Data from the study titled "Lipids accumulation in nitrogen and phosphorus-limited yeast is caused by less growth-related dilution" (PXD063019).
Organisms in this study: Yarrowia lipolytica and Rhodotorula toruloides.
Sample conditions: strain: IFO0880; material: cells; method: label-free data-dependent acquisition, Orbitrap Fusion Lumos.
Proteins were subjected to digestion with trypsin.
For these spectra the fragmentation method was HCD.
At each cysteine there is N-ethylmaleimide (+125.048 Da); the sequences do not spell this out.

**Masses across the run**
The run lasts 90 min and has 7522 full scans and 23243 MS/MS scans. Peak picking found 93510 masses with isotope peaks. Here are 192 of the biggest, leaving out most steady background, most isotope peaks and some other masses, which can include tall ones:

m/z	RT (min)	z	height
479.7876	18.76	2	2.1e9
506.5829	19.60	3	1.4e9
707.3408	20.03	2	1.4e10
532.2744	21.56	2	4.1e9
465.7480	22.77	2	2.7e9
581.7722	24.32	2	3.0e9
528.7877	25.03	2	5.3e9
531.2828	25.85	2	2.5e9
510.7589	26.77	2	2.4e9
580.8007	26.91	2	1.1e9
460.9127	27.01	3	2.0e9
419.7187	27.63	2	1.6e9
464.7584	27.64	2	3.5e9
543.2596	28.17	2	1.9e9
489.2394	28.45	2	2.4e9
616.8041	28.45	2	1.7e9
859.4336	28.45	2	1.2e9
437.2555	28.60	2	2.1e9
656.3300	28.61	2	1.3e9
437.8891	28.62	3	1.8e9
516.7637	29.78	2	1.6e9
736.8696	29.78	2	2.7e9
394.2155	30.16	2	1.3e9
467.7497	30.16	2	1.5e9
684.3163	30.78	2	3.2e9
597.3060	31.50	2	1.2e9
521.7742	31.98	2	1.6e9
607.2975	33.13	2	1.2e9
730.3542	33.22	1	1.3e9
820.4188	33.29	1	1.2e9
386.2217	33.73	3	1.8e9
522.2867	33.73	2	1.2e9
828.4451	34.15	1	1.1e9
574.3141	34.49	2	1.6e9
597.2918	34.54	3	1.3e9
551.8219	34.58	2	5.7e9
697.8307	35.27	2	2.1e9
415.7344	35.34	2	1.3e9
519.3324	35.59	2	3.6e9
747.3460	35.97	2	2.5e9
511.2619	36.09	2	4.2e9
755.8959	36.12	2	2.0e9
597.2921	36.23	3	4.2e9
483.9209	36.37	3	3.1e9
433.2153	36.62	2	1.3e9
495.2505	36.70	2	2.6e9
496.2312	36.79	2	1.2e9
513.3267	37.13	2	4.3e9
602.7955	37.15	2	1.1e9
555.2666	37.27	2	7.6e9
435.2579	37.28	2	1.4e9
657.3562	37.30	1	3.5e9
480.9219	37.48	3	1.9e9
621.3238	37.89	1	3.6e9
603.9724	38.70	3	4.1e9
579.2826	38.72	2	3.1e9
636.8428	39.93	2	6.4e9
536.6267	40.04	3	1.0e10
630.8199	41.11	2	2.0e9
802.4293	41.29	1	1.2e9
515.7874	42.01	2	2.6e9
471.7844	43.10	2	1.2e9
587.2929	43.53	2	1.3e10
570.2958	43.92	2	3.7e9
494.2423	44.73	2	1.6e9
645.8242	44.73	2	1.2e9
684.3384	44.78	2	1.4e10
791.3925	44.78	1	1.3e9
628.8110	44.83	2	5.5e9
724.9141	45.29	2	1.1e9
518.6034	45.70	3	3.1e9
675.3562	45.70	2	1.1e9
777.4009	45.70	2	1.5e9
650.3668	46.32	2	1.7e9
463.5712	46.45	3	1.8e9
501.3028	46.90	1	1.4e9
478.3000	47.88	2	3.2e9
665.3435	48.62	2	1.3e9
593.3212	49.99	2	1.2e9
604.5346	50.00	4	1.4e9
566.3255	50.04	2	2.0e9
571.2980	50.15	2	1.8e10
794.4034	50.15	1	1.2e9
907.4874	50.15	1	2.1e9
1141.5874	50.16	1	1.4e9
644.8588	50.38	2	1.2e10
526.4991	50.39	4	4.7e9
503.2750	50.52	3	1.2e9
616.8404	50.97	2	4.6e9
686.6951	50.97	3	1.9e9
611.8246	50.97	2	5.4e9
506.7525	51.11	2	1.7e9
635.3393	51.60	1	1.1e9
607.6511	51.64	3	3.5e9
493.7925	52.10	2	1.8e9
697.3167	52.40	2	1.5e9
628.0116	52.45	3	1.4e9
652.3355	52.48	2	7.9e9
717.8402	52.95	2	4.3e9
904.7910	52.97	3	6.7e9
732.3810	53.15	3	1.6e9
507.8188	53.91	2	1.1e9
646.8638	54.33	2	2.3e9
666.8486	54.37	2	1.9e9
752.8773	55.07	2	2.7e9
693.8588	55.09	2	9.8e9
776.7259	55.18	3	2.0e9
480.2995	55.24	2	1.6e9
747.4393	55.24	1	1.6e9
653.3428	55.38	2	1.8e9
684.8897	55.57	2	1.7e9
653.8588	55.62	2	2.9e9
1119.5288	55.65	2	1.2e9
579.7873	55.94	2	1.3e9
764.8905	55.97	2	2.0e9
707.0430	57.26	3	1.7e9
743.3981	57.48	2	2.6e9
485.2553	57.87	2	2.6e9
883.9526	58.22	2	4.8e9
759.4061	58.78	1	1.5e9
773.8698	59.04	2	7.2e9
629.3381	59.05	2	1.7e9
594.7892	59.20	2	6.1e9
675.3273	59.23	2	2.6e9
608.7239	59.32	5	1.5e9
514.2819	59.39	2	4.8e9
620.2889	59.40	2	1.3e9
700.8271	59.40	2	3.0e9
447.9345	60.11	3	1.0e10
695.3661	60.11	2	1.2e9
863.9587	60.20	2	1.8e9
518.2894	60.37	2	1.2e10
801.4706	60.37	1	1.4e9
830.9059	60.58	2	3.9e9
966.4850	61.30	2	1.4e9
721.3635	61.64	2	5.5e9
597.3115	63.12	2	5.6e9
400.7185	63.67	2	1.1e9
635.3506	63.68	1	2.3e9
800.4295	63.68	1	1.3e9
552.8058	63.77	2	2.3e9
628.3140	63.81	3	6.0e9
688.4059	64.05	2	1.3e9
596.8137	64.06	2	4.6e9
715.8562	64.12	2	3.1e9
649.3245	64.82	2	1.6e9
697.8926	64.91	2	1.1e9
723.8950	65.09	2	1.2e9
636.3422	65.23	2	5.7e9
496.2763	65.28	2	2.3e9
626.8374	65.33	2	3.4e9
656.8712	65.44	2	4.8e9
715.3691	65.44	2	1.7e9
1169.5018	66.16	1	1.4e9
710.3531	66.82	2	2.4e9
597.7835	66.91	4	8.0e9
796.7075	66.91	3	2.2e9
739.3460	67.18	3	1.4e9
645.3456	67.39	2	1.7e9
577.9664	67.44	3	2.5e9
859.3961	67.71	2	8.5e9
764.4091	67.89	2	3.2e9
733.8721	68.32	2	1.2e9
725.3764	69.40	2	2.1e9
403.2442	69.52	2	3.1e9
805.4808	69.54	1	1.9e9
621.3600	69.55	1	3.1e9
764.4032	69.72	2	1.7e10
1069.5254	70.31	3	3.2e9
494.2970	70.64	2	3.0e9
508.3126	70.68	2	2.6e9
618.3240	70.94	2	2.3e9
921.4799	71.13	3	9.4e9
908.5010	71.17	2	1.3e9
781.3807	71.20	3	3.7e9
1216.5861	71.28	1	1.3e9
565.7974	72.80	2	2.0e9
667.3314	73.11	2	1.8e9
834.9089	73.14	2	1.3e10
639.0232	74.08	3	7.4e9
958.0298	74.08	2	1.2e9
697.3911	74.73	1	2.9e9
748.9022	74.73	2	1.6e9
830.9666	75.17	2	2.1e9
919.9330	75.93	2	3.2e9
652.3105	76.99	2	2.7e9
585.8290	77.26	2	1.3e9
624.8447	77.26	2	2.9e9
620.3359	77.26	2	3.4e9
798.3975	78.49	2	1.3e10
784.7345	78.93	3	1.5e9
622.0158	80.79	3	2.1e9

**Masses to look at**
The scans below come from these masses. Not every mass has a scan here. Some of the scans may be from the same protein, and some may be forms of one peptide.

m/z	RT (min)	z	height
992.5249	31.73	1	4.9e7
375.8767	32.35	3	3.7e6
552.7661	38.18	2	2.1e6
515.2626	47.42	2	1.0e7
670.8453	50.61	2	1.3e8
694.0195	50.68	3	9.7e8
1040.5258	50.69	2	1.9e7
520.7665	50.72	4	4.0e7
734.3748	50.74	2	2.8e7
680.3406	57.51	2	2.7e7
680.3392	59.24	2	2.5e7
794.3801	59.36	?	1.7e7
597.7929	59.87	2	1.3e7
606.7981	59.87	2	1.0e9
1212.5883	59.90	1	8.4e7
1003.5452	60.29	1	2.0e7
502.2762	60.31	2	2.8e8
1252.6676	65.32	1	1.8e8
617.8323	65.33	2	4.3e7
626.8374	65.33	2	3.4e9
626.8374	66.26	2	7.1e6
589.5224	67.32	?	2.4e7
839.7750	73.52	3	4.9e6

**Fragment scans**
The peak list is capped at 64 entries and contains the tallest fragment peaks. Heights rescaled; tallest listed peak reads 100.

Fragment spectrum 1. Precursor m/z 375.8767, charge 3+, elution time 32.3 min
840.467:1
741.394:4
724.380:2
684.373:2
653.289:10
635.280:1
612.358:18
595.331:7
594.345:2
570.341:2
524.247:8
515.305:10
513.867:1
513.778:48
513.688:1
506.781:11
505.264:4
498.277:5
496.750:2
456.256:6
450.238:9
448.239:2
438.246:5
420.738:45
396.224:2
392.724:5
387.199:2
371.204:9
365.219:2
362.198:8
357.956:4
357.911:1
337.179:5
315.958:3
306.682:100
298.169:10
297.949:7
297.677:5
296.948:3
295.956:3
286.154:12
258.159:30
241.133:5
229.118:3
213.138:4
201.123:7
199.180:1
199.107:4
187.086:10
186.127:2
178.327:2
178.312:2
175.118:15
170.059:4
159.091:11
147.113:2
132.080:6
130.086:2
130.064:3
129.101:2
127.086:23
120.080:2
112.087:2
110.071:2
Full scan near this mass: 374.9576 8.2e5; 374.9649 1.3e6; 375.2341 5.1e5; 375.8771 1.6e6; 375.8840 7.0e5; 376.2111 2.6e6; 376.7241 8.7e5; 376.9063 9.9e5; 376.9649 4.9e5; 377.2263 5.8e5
What each peak is:
175.118: y1
515.305: y4
258.159: y4++
612.358: y5
306.682: y5++
741.394: y6
371.204: y6++
840.467: y7
420.738: y7++
513.778: y8++
286.154: b2
498.277: y4-NH3
594.345: y5-H2O
595.331: y5-NH3
297.677: y5-H2O++
298.169: y5-NH3++
724.380: y6-NH3
362.198: y6-H2O++
505.264: y8-NH3++
201.123: internal VE-CO
229.118: internal VE
438.246: internal PPSR
112.087: imm. R-NH3
159.091: imm. W
ID: VWVEPPSRR [0.99]
Source protein: Proteophosphoglycan 5 (FGENESH: predicted gene_11.165, A0A0K3CLJ9)

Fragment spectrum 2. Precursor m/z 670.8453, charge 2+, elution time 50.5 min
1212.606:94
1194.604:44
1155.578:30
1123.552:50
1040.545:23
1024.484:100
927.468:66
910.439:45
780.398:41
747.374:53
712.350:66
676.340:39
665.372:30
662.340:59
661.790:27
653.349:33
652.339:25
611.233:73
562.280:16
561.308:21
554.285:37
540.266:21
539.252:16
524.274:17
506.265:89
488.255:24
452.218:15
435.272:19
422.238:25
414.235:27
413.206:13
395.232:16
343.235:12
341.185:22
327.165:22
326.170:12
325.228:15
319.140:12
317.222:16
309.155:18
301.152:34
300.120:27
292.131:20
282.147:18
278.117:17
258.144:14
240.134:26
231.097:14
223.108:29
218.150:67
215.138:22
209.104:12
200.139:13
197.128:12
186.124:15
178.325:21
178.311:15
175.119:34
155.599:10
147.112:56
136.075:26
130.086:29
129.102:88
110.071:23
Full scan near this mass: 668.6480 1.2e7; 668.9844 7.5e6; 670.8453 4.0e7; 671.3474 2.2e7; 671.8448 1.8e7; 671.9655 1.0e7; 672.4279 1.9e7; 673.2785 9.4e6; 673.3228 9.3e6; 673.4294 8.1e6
What each peak is:
147.112: y1
218.150: y2
317.222: y3
665.372: y6
780.398: y7
927.468: y8
1040.545: y9
1155.578: y10
1212.606: y11
186.124: b2
301.152: b3
414.235: b4
561.308: b5
676.340: b6
747.374: b7
910.439: b8
1024.484: b9
1123.552: b10
562.280: b10++
1194.604: b11
129.102: y1-H2O
130.086: y1-NH3
200.139: y2-H2O
662.340: p-NH3++
278.117: internal YN
136.075: imm. Y
ID: KGDLFDAYNVAK [0.99]
Source protein: BY PROTMAP: gi|472586535|gb|EMS24054.1| PWWP domain contaning protein [Rhodosporidium toruloides NP11] gi|647397938|emb|CDR41385.1| RHTO0S06e01376g1_1 [Rhodosporidium toruloides] (FGENESH: predicted gene_2.57, A0A0K3C8S0)

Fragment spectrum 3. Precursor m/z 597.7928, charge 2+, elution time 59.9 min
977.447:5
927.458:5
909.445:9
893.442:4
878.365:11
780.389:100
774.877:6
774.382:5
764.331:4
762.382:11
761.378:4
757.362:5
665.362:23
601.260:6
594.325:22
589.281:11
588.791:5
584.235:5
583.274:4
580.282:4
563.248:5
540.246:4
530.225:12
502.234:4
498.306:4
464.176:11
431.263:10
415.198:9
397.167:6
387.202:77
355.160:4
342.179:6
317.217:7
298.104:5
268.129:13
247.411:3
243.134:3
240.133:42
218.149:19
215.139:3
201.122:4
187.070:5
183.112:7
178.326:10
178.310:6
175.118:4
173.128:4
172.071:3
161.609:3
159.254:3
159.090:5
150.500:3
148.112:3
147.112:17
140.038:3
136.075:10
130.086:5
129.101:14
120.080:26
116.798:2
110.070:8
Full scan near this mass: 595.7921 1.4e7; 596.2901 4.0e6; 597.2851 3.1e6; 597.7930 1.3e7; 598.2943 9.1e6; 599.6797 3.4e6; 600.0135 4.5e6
Against scan 2, this peptide measures about 146.10 Da lighter. Recurring here: that scan's y1, y2, y3, y6, y7 and y8. Moved by the same mass: that scan's b4 to 268.129 (b3 here), b5 to 415.198 (b4 here), b6 to 530.225 (b5 here), b7 to 601.260 (b6 here), b8 to 764.331 (b7 here).
What each peak is:
147.112: y1
218.149: y2
317.217: y3
431.263: y4
594.325: y5
665.362: y6
780.389: y7
927.458: y8
268.129: b3
415.198: b4
530.225: b5
601.260: b6
764.331: b7
878.365: b8
977.447: b9
129.101: y1-H2O
130.086: y1-NH3
201.122: y2-NH3
762.382: y7-H2O
909.445: y8-H2O
240.133: a3
387.202: a4
588.791: p-H2O++
589.281: p-NH3++
187.070: internal DA
464.176: internal DAYN
120.080: imm. F
136.075: imm. Y
ID: GD[-18.0106]LFDAYNVAK [0.85]; else other [0.15]
Source protein: BY PROTMAP: gi|472586535|gb|EMS24054.1| PWWP domain contaning protein [Rhodosporidium toruloides NP11] gi|647397938|emb|CDR41385.1| RHTO0S06e01376g1_1 [Rhodosporidium toruloides] (FGENESH: predicted gene_2.57, A0A0K3C8S0)

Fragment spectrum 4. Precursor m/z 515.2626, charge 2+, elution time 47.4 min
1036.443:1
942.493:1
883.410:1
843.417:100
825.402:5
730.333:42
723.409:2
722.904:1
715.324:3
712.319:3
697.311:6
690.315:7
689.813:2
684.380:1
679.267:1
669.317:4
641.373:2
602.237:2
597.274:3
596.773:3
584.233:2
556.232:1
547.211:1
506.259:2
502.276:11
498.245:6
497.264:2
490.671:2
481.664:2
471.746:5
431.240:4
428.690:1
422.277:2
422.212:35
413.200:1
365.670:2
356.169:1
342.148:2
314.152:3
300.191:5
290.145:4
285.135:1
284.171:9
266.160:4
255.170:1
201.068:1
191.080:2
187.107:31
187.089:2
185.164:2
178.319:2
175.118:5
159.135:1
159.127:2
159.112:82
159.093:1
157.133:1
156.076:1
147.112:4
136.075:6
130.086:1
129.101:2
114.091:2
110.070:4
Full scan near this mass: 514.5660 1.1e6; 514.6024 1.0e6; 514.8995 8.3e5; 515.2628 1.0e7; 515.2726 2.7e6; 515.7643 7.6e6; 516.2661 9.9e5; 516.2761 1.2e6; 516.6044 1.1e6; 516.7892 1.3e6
What each peak is:
147.112: y1
284.171: y2
431.240: y3
502.276: y4
730.333: y5
365.670: y5++
843.417: y6
422.212: y6++
942.493: y7
471.746: y7++
187.107: b2
300.191: b3
883.410: b7
129.101: y1-H2O
130.086: y1-NH3
266.160: y2-H2O
159.112: a2
506.259: p-H2O++
285.135: internal FH
314.152: internal LC-CO
342.148: internal LC
356.169: internal AFH
110.070: imm. H
ID: SVLCAFHK [0.99]
Source protein: C3H1-type domain-containing protein (AAT19DRAFT_8957, A0A2T0AIR5)

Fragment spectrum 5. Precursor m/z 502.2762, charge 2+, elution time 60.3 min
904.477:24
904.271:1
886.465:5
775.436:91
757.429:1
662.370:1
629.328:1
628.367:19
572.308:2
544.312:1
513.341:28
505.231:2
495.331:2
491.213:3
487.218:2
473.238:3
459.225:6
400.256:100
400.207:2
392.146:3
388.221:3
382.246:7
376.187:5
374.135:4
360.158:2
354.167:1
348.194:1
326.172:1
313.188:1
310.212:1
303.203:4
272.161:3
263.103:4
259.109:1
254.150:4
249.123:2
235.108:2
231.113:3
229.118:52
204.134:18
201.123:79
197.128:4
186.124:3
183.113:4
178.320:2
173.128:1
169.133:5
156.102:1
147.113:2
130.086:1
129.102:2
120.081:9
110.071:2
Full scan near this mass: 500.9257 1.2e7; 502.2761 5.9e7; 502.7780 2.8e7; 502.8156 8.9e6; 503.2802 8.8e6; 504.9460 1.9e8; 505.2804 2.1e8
What each peak is:
147.113: y1
204.134: y2
303.203: y3
400.256: y4
513.341: y5
628.367: y6
775.436: y7
388.221: y7++
904.477: y8
229.118: b2
376.187: b3
491.213: b4
129.102: y1-H2O
130.086: y1-NH3
186.124: y2-H2O
382.246: y4-H2O
757.429: y7-H2O
886.465: y8-H2O
201.123: a2
348.194: a3
169.133: internal PV-CO
197.128: internal PV
235.108: internal FD-CO
254.150: internal PVG
263.103: internal FD
310.212: internal IPV
326.172: internal DIP
374.135: internal EFD-H2O
392.146: internal EFD
473.238: internal FDIP
505.231: internal EFDI
120.081: imm. F
ID: VEFDIPVGK [0.99]
Source protein: BY PROTMAP: gi|472588267|gb|EMS25739.1| NADH dehydrogenase (Ubiquinone) Fe-S protein 2 [Rhodosporidium toruloides NP11] gi|647396053|emb|CDR38075.1| RHTO0S03e03004g1_1 [Rhodosporidium toruloides] (FGENESH: predicted gene_8.153, A0A0K3CIH4)

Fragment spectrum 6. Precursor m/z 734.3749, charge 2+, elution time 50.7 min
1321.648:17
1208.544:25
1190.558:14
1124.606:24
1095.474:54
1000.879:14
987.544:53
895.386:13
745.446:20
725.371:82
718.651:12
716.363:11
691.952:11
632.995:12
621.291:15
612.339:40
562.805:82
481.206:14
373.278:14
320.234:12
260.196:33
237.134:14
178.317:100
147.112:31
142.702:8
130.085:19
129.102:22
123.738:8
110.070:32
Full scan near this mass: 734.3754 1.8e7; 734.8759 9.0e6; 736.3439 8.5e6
What each peak is:
147.112: y1
260.196: y2
373.278: y3
745.446: y7
987.544: y9
1124.606: y10
562.805: y10++
612.339: y11++
481.206: b4
895.386: b8
1095.474: b10
1208.544: b11
1321.648: b12
129.102: y1-H2O
130.085: y1-NH3
1190.558: b11-H2O
725.371: p-H2O++
237.134: internal VH
110.070: imm. H
ID: EDVHNQTAAEILK [0.99]
Source protein: BY PROTMAP: gi|472588267|gb|EMS25739.1| NADH dehydrogenase (Ubiquinone) Fe-S protein 2 [Rhodosporidium toruloides NP11] gi|647396053|emb|CDR38075.1| RHTO0S03e03004g1_1 [Rhodosporidium toruloides] (FGENESH: predicted gene_8.153, A0A0K3CIH4)

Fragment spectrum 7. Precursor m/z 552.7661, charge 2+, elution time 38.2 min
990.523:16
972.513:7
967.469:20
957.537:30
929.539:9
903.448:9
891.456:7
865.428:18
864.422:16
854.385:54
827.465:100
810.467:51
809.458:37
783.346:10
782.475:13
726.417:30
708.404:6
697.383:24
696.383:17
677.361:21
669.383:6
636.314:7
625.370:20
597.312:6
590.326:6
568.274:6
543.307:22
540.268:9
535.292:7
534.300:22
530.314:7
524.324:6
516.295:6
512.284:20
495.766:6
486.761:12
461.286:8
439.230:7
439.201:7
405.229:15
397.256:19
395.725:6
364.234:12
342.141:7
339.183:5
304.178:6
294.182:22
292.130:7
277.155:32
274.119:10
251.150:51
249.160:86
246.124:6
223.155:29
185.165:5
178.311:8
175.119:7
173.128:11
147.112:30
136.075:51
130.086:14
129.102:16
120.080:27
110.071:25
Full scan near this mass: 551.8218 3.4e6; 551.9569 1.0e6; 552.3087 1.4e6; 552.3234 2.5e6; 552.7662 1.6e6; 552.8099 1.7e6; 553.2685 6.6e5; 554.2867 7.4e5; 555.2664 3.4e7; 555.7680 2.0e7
What each peak is:
175.119: y1
540.268: y4
783.346: y7
854.385: y8
967.469: y9
251.150: b2
304.178: b3-H2O
223.155: a2
110.071: imm. H
120.080: imm. F
ID: HLAGADFMSR [0.99]
Source protein: BY PROTMAP: gi|472588267|gb|EMS25739.1| NADH dehydrogenase (Ubiquinone) Fe-S protein 2 [Rhodosporidium toruloides NP11] gi|647396053|emb|CDR38075.1| RHTO0S03e03004g1_1 [Rhodosporidium toruloides] (FGENESH: predicted gene_8.153, A0A0K3CIH4)

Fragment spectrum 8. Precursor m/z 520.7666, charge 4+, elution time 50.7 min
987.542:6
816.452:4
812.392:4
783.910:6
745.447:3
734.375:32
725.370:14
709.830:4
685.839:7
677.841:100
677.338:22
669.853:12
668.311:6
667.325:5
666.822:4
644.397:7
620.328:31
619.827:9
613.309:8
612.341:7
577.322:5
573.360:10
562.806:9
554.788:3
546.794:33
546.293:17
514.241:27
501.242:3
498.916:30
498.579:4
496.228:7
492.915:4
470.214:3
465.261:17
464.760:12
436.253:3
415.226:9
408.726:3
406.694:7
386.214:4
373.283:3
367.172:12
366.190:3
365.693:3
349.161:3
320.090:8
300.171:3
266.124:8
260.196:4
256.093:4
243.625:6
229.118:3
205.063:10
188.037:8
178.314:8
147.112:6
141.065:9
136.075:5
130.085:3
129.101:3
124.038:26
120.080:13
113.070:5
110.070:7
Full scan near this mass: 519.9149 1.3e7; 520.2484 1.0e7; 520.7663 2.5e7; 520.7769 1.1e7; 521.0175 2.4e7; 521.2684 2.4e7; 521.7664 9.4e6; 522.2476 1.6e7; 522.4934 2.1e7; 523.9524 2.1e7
Relative to scan 6, this peptide measures about 612.30 Da heavier. The two peak together, so the shorter may have broken off the longer in the ion source. Shared peaks include that scan's y1, y2, y3, y7, y9, y10++ and y11++.
What each peak is:
147.112: y1
260.196: y2
373.283: y3
573.360: y5
644.397: y6
745.447: y7
987.542: y9
562.806: y10++
612.341: y11++
669.853: y12++
734.375: y13++
783.910: y14++
266.124: b2
367.172: b3
514.241: b4
613.309: b5
668.311: b11++
129.101: y1-H2O
130.085: y1-NH3
725.370: y13-H2O++
349.161: b3-H2O
496.228: b4-H2O
470.214: b8-NH3++
709.830: b12-H2O++
110.070: imm. H
120.080: imm. F
ID: HQTFVEDVHNQTAAEILK [0.99]
Source protein: BY PROTMAP: gi|472588267|gb|EMS25739.1| NADH dehydrogenase (Ubiquinone) Fe-S protein 2 [Rhodosporidium toruloides NP11] gi|647396053|emb|CDR38075.1| RHTO0S03e03004g1_1 [Rhodosporidium toruloides] (FGENESH: predicted gene_8.153, A0A0K3CIH4)

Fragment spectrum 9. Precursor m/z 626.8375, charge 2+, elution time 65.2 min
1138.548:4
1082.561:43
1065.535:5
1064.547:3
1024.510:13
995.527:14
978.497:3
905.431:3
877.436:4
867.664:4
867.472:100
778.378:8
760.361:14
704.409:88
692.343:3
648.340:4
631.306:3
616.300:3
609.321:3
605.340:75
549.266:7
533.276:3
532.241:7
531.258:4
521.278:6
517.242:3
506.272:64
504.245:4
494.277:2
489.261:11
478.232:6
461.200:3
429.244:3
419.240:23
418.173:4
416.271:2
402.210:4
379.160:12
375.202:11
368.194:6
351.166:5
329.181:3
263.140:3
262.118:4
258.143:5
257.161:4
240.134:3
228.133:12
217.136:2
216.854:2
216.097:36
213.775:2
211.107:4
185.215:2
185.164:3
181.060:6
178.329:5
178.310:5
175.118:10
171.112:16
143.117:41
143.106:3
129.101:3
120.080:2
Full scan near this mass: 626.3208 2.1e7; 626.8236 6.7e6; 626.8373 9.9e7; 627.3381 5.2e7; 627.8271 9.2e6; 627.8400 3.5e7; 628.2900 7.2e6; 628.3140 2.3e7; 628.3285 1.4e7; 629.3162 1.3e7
What each peak is:
175.118: y1
419.240: y3
506.272: y4
605.340: y5
704.409: y6
867.472: y7
995.527: y8
1082.561: y9
171.112: b2
258.143: b3
549.266: b5
648.340: b6
402.210: y3-NH3
978.497: y8-NH3
489.261: y8-H2O++
1064.547: y9-H2O
1065.535: y9-NH3
533.276: y9-NH3++
240.134: b3-H2O
368.194: b4-H2O
531.258: b5-H2O
532.241: b5-NH3
631.306: b6-NH3
143.117: a2
216.097: internal SQ
263.140: internal YV
329.181: internal ISQ
379.160: internal SQY
478.232: internal SQYV
120.080: imm. F
ID: GISQYVVSPFR [0.99]
Source protein: Cytochrome b-c1 complex subunit 8 (FGENESH: predicted gene_3.197, A0A061B7C7)

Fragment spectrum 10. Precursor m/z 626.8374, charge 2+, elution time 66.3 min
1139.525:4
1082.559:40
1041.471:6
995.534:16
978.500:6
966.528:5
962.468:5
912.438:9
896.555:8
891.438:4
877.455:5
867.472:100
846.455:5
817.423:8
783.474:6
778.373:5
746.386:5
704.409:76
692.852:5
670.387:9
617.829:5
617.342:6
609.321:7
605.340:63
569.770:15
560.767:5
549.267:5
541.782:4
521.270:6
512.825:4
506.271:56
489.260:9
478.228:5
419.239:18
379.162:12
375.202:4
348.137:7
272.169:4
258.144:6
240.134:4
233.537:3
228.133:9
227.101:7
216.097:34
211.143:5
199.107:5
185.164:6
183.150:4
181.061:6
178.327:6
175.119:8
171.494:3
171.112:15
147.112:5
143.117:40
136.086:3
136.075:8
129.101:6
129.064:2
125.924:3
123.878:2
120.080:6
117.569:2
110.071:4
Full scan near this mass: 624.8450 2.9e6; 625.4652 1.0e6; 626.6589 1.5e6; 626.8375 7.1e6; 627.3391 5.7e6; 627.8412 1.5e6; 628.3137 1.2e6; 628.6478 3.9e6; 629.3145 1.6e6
Same precursor as scan 9. Recurring here: that scan's y1, y3, y4, y5, y6, y7, y8 and y9.
What each peak is:
175.119: y1
419.239: y3
506.271: y4
605.340: y5
704.409: y6
867.472: y7
995.534: y8
1082.559: y9
541.782: y9++
171.112: b2
258.144: b3
549.267: b5
978.500: y8-NH3
489.260: y8-H2O++
240.134: b3-H2O
143.117: a2
521.270: a5
617.829: p-H2O++
216.097: internal SQ
379.162: internal SQY
478.228: internal SQYV
120.080: imm. F
136.075: imm. Y
ID: GISQYVVSPFR [0.99]
Source protein: Cytochrome b-c1 complex subunit 8 (FGENESH: predicted gene_3.197, A0A061B7C7)

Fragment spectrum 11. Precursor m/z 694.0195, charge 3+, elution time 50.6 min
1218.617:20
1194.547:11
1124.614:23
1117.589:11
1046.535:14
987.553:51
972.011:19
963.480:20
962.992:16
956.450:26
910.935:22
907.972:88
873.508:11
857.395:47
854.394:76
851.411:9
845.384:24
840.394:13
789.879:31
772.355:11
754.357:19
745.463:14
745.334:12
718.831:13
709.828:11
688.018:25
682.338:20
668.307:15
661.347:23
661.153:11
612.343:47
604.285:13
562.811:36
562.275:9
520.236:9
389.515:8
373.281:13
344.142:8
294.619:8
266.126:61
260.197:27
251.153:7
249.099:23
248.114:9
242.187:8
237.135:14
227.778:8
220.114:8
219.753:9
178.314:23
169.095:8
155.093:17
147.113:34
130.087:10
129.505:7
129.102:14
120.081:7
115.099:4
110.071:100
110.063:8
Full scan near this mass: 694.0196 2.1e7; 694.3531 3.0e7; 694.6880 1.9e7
Same neutral mass as scan 8, in a different charge state and at about the same time. Recurring here: scan 8's b2, b11++, y1, y2, y3, y9, y10++ and y11++.
What each peak is:
147.113: y1
260.197: y2
373.281: y3
873.508: y8
987.553: y9
1124.614: y10
562.811: y10++
612.343: y11++
907.972: y16++
972.011: y17++
266.126: b2
857.395: b7
956.450: b8
604.285: b10++
668.307: b11++
718.831: b12++
754.357: b13++
789.879: b14++
854.394: b15++
910.935: b16++
129.102: y1-H2O
130.087: y1-NH3
242.187: y2-H2O
661.347: y12-NH3++
962.992: y17-H2O++
963.480: y17-NH3++
248.114: b2-H2O
249.099: b2-NH3
709.828: b12-H2O++
845.384: b15-H2O++
688.018: p-H2O+++
237.135: internal VH
110.071: imm. H
120.081: imm. F
ID: HQTFVEDVHNQTAAEILK [0.99]
Source protein: BY PROTMAP: gi|472588267|gb|EMS25739.1| NADH dehydrogenase (Ubiquinone) Fe-S protein 2 [Rhodosporidium toruloides NP11] gi|647396053|emb|CDR38075.1| RHTO0S03e03004g1_1 [Rhodosporidium toruloides] (FGENESH: predicted gene_8.153, A0A0K3CIH4)

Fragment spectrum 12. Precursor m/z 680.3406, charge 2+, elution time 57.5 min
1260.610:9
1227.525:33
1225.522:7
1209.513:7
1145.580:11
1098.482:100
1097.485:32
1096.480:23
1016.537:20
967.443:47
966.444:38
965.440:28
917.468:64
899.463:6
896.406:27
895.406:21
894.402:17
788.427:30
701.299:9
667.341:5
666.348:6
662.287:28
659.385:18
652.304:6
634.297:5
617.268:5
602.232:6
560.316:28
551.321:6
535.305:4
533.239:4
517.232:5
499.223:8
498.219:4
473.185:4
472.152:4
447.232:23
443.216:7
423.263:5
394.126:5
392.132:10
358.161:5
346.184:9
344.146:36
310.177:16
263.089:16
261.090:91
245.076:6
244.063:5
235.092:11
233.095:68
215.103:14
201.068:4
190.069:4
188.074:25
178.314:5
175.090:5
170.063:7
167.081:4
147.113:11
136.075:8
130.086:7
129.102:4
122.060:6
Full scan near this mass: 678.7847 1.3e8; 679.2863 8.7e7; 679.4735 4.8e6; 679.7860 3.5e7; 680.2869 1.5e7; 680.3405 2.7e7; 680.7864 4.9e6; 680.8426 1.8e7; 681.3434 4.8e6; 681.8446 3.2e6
What each peak is:
346.184: y3
447.232: y4
560.316: y5
659.385: y6
788.427: y7
917.468: y8
1016.537: y9
1145.580: y10
1260.610: y11
215.103: b2
344.146: b3
443.216: b4
701.299: b6
899.463: y8-H2O
358.161: internal EVE
473.185: internal DEVE
ID: VDEVEEVLTGNR [0.99]
Source protein: BY PROTMAP: gi|472588267|gb|EMS25739.1| NADH dehydrogenase (Ubiquinone) Fe-S protein 2 [Rhodosporidium toruloides NP11] gi|647396053|emb|CDR38075.1| RHTO0S03e03004g1_1 [Rhodosporidium toruloides] (FGENESH: predicted gene_8.153, A0A0K3CIH4)
Likely co-fragmented peptide: MEMACDQLYK (2+), giving y1 147.113, b2 261.090, y2 310.177, b3 392.132, y3 423.263, y4 551.321, y5 666.348, y6 894.402, y7 965.440, y8 1096.480, y9 1225.522

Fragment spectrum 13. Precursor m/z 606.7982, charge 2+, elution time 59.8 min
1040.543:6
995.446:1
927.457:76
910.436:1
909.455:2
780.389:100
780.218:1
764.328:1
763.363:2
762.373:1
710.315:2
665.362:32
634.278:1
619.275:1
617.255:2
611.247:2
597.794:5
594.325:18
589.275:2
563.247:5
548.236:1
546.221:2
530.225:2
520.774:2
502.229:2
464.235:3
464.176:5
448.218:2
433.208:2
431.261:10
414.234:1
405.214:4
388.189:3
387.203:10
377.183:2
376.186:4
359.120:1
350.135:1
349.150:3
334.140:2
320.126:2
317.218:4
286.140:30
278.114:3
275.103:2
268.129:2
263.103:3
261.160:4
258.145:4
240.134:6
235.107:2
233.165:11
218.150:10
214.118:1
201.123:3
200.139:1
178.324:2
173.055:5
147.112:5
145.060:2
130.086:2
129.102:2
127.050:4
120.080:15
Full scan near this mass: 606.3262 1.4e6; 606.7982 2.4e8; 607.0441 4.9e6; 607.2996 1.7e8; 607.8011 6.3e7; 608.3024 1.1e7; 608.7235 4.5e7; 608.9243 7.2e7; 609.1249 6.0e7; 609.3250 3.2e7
Relative to scan 3, the neutral mass is about 18.01 Da heavier. Shared peaks include scan 3's y1, y2, y3, y4, y5, y6, y7 and y8. Moved by the same mass: scan 3's b3 to 286.140, b4 to 433.208, b5 to 548.236, b6 to 619.275, b9 to 995.446.
What each peak is:
147.112: y1
218.150: y2
317.218: y3
431.261: y4
594.325: y5
665.362: y6
780.389: y7
927.457: y8
464.235: y8++
1040.543: y9
520.774: y9++
173.055: b2
286.140: b3
433.208: b4
548.236: b5
619.275: b6
995.446: b9
129.102: y1-H2O
130.086: y1-NH3
200.139: y2-H2O
201.123: y2-NH3
414.234: y4-NH3
762.373: y7-H2O
763.363: y7-NH3
909.455: y8-H2O
910.436: y8-NH3
268.129: b3-H2O
530.225: b5-H2O
764.328: b7-H2O
145.060: a2
258.145: a3
405.214: a4
597.794: p-H2O++
214.118: internal NV
233.165: internal LF-CO
235.107: internal AY
261.160: internal LF
263.103: internal FD
278.114: internal YN
334.140: internal FDA
349.150: internal AYN
350.135: internal DAY
376.186: internal DLF
377.183: internal YNV
448.218: internal AYNV
464.176: internal DAYN
120.080: imm. F
ID: GDLFDAYNVAK [0.99]
Source protein: BY PROTMAP: gi|472586535|gb|EMS24054.1| PWWP domain contaning protein [Rhodosporidium toruloides NP11] gi|647397938|emb|CDR41385.1| RHTO0S06e01376g1_1 [Rhodosporidium toruloides] (FGENESH: predicted gene_2.57, A0A0K3C8S0)

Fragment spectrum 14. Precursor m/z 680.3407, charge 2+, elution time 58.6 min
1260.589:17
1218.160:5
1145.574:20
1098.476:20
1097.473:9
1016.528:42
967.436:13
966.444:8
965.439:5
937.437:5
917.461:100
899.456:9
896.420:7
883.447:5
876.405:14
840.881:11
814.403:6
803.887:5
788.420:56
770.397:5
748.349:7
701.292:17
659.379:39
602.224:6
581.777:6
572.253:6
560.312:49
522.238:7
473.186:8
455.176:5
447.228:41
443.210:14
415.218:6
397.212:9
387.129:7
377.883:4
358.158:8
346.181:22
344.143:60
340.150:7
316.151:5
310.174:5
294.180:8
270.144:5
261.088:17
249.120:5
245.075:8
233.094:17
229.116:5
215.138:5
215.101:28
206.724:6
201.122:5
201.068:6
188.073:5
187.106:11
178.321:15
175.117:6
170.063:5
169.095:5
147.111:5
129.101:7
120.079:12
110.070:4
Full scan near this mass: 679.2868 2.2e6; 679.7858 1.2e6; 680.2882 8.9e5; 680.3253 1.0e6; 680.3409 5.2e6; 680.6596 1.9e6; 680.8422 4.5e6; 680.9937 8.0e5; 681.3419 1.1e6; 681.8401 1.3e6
The same precursor as scan 12. The peaks in common include that scan's y4, y5, y6, y7, y8, y9, y10 and y11.
What each peak is:
175.117: y1
346.181: y3
447.228: y4
560.312: y5
659.379: y6
788.420: y7
917.461: y8
1016.528: y9
1145.574: y10
1260.589: y11
215.101: b2
344.143: b3
443.210: b4
572.253: b5
701.292: b6
899.456: y8-H2O
187.106: a2
316.151: a3
415.218: a4
201.122: internal EV-CO
215.138: internal LT
229.116: internal EV
245.075: internal DE
340.150: internal EVE-H2O
358.158: internal EVE
473.186: internal DEVE
ID: VDEVEEVLTGNR [0.99]
Source protein: BY PROTMAP: gi|472588267|gb|EMS25739.1| NADH dehydrogenase (Ubiquinone) Fe-S protein 2 [Rhodosporidium toruloides NP11] gi|647396053|emb|CDR38075.1| RHTO0S03e03004g1_1 [Rhodosporidium toruloides] (FGENESH: predicted gene_8.153, A0A0K3CIH4)

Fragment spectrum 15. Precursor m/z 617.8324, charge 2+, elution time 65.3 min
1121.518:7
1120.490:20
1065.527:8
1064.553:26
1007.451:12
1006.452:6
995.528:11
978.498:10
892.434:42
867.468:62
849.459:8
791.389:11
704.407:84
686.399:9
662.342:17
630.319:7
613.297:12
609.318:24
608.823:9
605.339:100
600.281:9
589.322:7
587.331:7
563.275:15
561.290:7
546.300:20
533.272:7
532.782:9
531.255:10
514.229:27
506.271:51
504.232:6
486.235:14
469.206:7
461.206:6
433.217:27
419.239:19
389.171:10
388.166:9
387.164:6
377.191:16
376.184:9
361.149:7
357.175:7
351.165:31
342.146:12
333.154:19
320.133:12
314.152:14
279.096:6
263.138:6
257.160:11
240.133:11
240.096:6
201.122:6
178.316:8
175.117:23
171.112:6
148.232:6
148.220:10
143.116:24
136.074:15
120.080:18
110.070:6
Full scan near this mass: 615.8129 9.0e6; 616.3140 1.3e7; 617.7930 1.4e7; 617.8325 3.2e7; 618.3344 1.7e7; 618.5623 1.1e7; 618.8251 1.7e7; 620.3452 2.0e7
Relative to scan 10, this peptide measures about 18.01 Da lighter. The peaks in common include scan 10's b2, y1, y3, y4, y5, y6, y7 and y8. Shifted by that mass, divided by the ion's charge: scan 10's b3 to 240.133, b5 to 531.255, y9 to 1064.553, y9++ to 532.782.
What each peak is:
175.117: y1
419.239: y3
506.271: y4
605.339: y5
704.407: y6
867.468: y7
995.528: y8
1064.553: y9
532.782: y9++
589.322: y10++
171.112: b2
240.133: b3
531.255: b5
630.319: b6
587.331: y5-H2O
686.399: y6-H2O
849.459: y7-H2O
978.498: y8-NH3
351.165: b4-NH3
514.229: b5-NH3
613.297: b6-NH3
143.116: a2
608.823: p-H2O++
609.318: p-NH3++
263.138: internal YV
361.149: internal S[-18.0106]QY
120.080: imm. F
136.074: imm. Y
ID: GIS[-18.0106]QYVVSPFR [0.90]
Source protein: Cytochrome b-c1 complex subunit 8 (FGENESH: predicted gene_3.197, A0A061B7C7)

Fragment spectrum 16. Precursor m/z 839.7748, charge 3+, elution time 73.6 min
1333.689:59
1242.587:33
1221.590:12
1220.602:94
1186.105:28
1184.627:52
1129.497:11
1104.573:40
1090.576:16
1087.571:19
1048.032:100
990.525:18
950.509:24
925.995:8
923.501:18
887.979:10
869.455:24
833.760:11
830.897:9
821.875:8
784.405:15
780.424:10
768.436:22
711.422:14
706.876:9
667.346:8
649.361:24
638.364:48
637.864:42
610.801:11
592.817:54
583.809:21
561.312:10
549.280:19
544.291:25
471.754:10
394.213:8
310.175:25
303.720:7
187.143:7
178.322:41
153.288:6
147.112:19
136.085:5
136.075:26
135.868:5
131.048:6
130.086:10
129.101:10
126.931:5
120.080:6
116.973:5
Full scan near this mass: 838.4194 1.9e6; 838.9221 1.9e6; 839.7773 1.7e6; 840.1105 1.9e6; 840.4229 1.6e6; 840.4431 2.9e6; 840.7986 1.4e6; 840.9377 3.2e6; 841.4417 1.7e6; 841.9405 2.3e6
What each peak is:
147.112: y1
310.175: y2
950.509: y8
1087.571: y9
544.291: y9++
1184.627: y10
592.817: y10++
649.361: y11++
706.876: y12++
561.312: b5
471.754: b10++
1220.602: b12
610.801: b12++
1333.689: b13
667.346: b13++
784.405: b15++
869.455: b17++
925.995: b18++
990.525: b19++
1048.032: b20++
1104.573: b21++
1186.105: b22++
129.101: y1-H2O
130.086: y1-NH3
583.809: y10-H2O++
833.760: p-H2O+++
136.075: imm. Y
ID: AAYVRPGGVAYDLPHGLLEDIYK [0.99]
Source protein: BY PROTMAP: gi|472588267|gb|EMS25739.1| NADH dehydrogenase (Ubiquinone) Fe-S protein 2 [Rhodosporidium toruloides NP11] gi|647396053|emb|CDR38075.1| RHTO0S03e03004g1_1 [Rhodosporidium toruloides] (FGENESH: predicted gene_8.153, A0A0K3CIH4)

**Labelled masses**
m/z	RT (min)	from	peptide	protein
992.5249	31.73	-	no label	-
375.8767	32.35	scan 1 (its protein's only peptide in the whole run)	VWVEPPSRR	Proteophosphoglycan 5 (A0A0K3CLJ9) (rests on one peptide)
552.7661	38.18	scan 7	HLAGADFMSR	BY PROTMAP: gi|472588267|gb|EMS25739.1| NADH dehydrogenase (Ubiquinone) Fe-S protein 2 [Rhodosporidium toruloides NP11] gi|647396053|emb|CDR38075.1| RHTO0S03e03004g1_1 [Rhodosporidium toruloides] (A0A0K3CIH4)
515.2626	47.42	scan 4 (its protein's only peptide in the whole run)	SVLCAFHK	C3H1-type domain-containing protein (A0A2T0AIR5) (rests on one peptide)
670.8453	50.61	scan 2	KGDLFDAYNVAK	BY PROTMAP: gi|472586535|gb|EMS24054.1| PWWP domain contaning protein [Rhodosporidium toruloides NP11] gi|647397938|emb|CDR41385.1| RHTO0S06e01376g1_1 [Rhodosporidium toruloides] (A0A0K3C8S0)
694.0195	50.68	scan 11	HQTFVEDVHNQTAAEILK	BY PROTMAP: gi|472588267|gb|EMS25739.1| NADH dehydrogenase (Ubiquinone) Fe-S protein 2 [Rhodosporidium toruloides NP11] gi|647396053|emb|CDR38075.1| RHTO0S03e03004g1_1 [Rhodosporidium toruloides] (A0A0K3CIH4)
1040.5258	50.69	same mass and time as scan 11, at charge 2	HQTFVEDVHNQTAAEILK	BY PROTMAP: gi|472588267|gb|EMS25739.1| NADH dehydrogenase (Ubiquinone) Fe-S protein 2 [Rhodosporidium toruloides NP11] gi|647396053|emb|CDR38075.1| RHTO0S03e03004g1_1 [Rhodosporidium toruloides] (A0A0K3CIH4)
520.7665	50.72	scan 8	HQTFVEDVHNQTAAEILK	BY PROTMAP: gi|472588267|gb|EMS25739.1| NADH dehydrogenase (Ubiquinone) Fe-S protein 2 [Rhodosporidium toruloides NP11] gi|647396053|emb|CDR38075.1| RHTO0S03e03004g1_1 [Rhodosporidium toruloides] (A0A0K3CIH4)
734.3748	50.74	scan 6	EDVHNQTAAEILK	BY PROTMAP: gi|472588267|gb|EMS25739.1| NADH dehydrogenase (Ubiquinone) Fe-S protein 2 [Rhodosporidium toruloides NP11] gi|647396053|emb|CDR38075.1| RHTO0S03e03004g1_1 [Rhodosporidium toruloides] (A0A0K3CIH4)
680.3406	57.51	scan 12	VDEVEEVLTGNR	BY PROTMAP: gi|472588267|gb|EMS25739.1| NADH dehydrogenase (Ubiquinone) Fe-S protein 2 [Rhodosporidium toruloides NP11] gi|647396053|emb|CDR38075.1| RHTO0S03e03004g1_1 [Rhodosporidium toruloides] (A0A0K3CIH4)
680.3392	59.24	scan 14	VDEVEEVLTGNR	BY PROTMAP: gi|472588267|gb|EMS25739.1| NADH dehydrogenase (Ubiquinone) Fe-S protein 2 [Rhodosporidium toruloides NP11] gi|647396053|emb|CDR38075.1| RHTO0S03e03004g1_1 [Rhodosporidium toruloides] (A0A0K3CIH4)
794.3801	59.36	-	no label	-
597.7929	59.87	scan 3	GD[-18.0106]LFDAYNVAK	BY PROTMAP: gi|472586535|gb|EMS24054.1| PWWP domain contaning protein [Rhodosporidium toruloides NP11] gi|647397938|emb|CDR41385.1| RHTO0S06e01376g1_1 [Rhodosporidium toruloides] (A0A0K3C8S0)
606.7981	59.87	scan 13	GDLFDAYNVAK	BY PROTMAP: gi|472586535|gb|EMS24054.1| PWWP domain contaning protein [Rhodosporidium toruloides NP11] gi|647397938|emb|CDR41385.1| RHTO0S06e01376g1_1 [Rhodosporidium toruloides] (A0A0K3C8S0)
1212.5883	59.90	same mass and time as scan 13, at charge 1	GDLFDAYNVAK	BY PROTMAP: gi|472586535|gb|EMS24054.1| PWWP domain contaning protein [Rhodosporidium toruloides NP11] gi|647397938|emb|CDR41385.1| RHTO0S06e01376g1_1 [Rhodosporidium toruloides] (A0A0K3C8S0)
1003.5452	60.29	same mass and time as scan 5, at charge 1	VEFDIPVGK	BY PROTMAP: gi|472588267|gb|EMS25739.1| NADH dehydrogenase (Ubiquinone) Fe-S protein 2 [Rhodosporidium toruloides NP11] gi|647396053|emb|CDR38075.1| RHTO0S03e03004g1_1 [Rhodosporidium toruloides] (A0A0K3CIH4)
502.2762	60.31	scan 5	VEFDIPVGK	BY PROTMAP: gi|472588267|gb|EMS25739.1| NADH dehydrogenase (Ubiquinone) Fe-S protein 2 [Rhodosporidium toruloides NP11] gi|647396053|emb|CDR38075.1| RHTO0S03e03004g1_1 [Rhodosporidium toruloides] (A0A0K3CIH4)
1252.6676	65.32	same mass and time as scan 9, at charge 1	GISQYVVSPFR	Cytochrome b-c1 complex subunit 8 (A0A061B7C7)
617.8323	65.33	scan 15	GIS[-18.0106]QYVVSPFR	Cytochrome b-c1 complex subunit 8 (A0A061B7C7)
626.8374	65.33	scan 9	GISQYVVSPFR	Cytochrome b-c1 complex subunit 8 (A0A061B7C7)
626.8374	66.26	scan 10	GISQYVVSPFR	Cytochrome b-c1 complex subunit 8 (A0A061B7C7)
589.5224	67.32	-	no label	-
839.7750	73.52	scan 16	AAYVRPGGVAYDLPHGLLEDIYK	BY PROTMAP: gi|472588267|gb|EMS25739.1| NADH dehydrogenase (Ubiquinone) Fe-S protein 2 [Rhodosporidium toruloides NP11] gi|647396053|emb|CDR38075.1| RHTO0S03e03004g1_1 [Rhodosporidium toruloides] (A0A0K3CIH4)

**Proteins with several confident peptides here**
- Scans 2, 3 and 13: 2 peptides of BY PROTMAP: gi|472586535|gb|EMS24054.1| PWWP domain contaning protein [Rhodosporidium toruloides NP11] gi|647397938|emb|CDR41385.1| RHTO0S06e01376g1_1 [Rhodosporidium toruloides] (FGENESH: predicted gene_2.57, A0A0K3C8S0). These scans cover residues 98-109 of its 384 residues.
- Scans 5, 6, 7, 8, 11, 12, 14 and 16: 6 peptides of BY PROTMAP: gi|472588267|gb|EMS25739.1| NADH dehydrogenase (Ubiquinone) Fe-S protein 2 [Rhodosporidium toruloides NP11] gi|647396053|emb|CDR38075.1| RHTO0S03e03004g1_1 [Rhodosporidium toruloides] (FGENESH: predicted gene_8.153, A0A0K3CIH4). These scans cover residues 61-78, 234-256, 265-276, 324-332 and 441-450 of its 473 residues.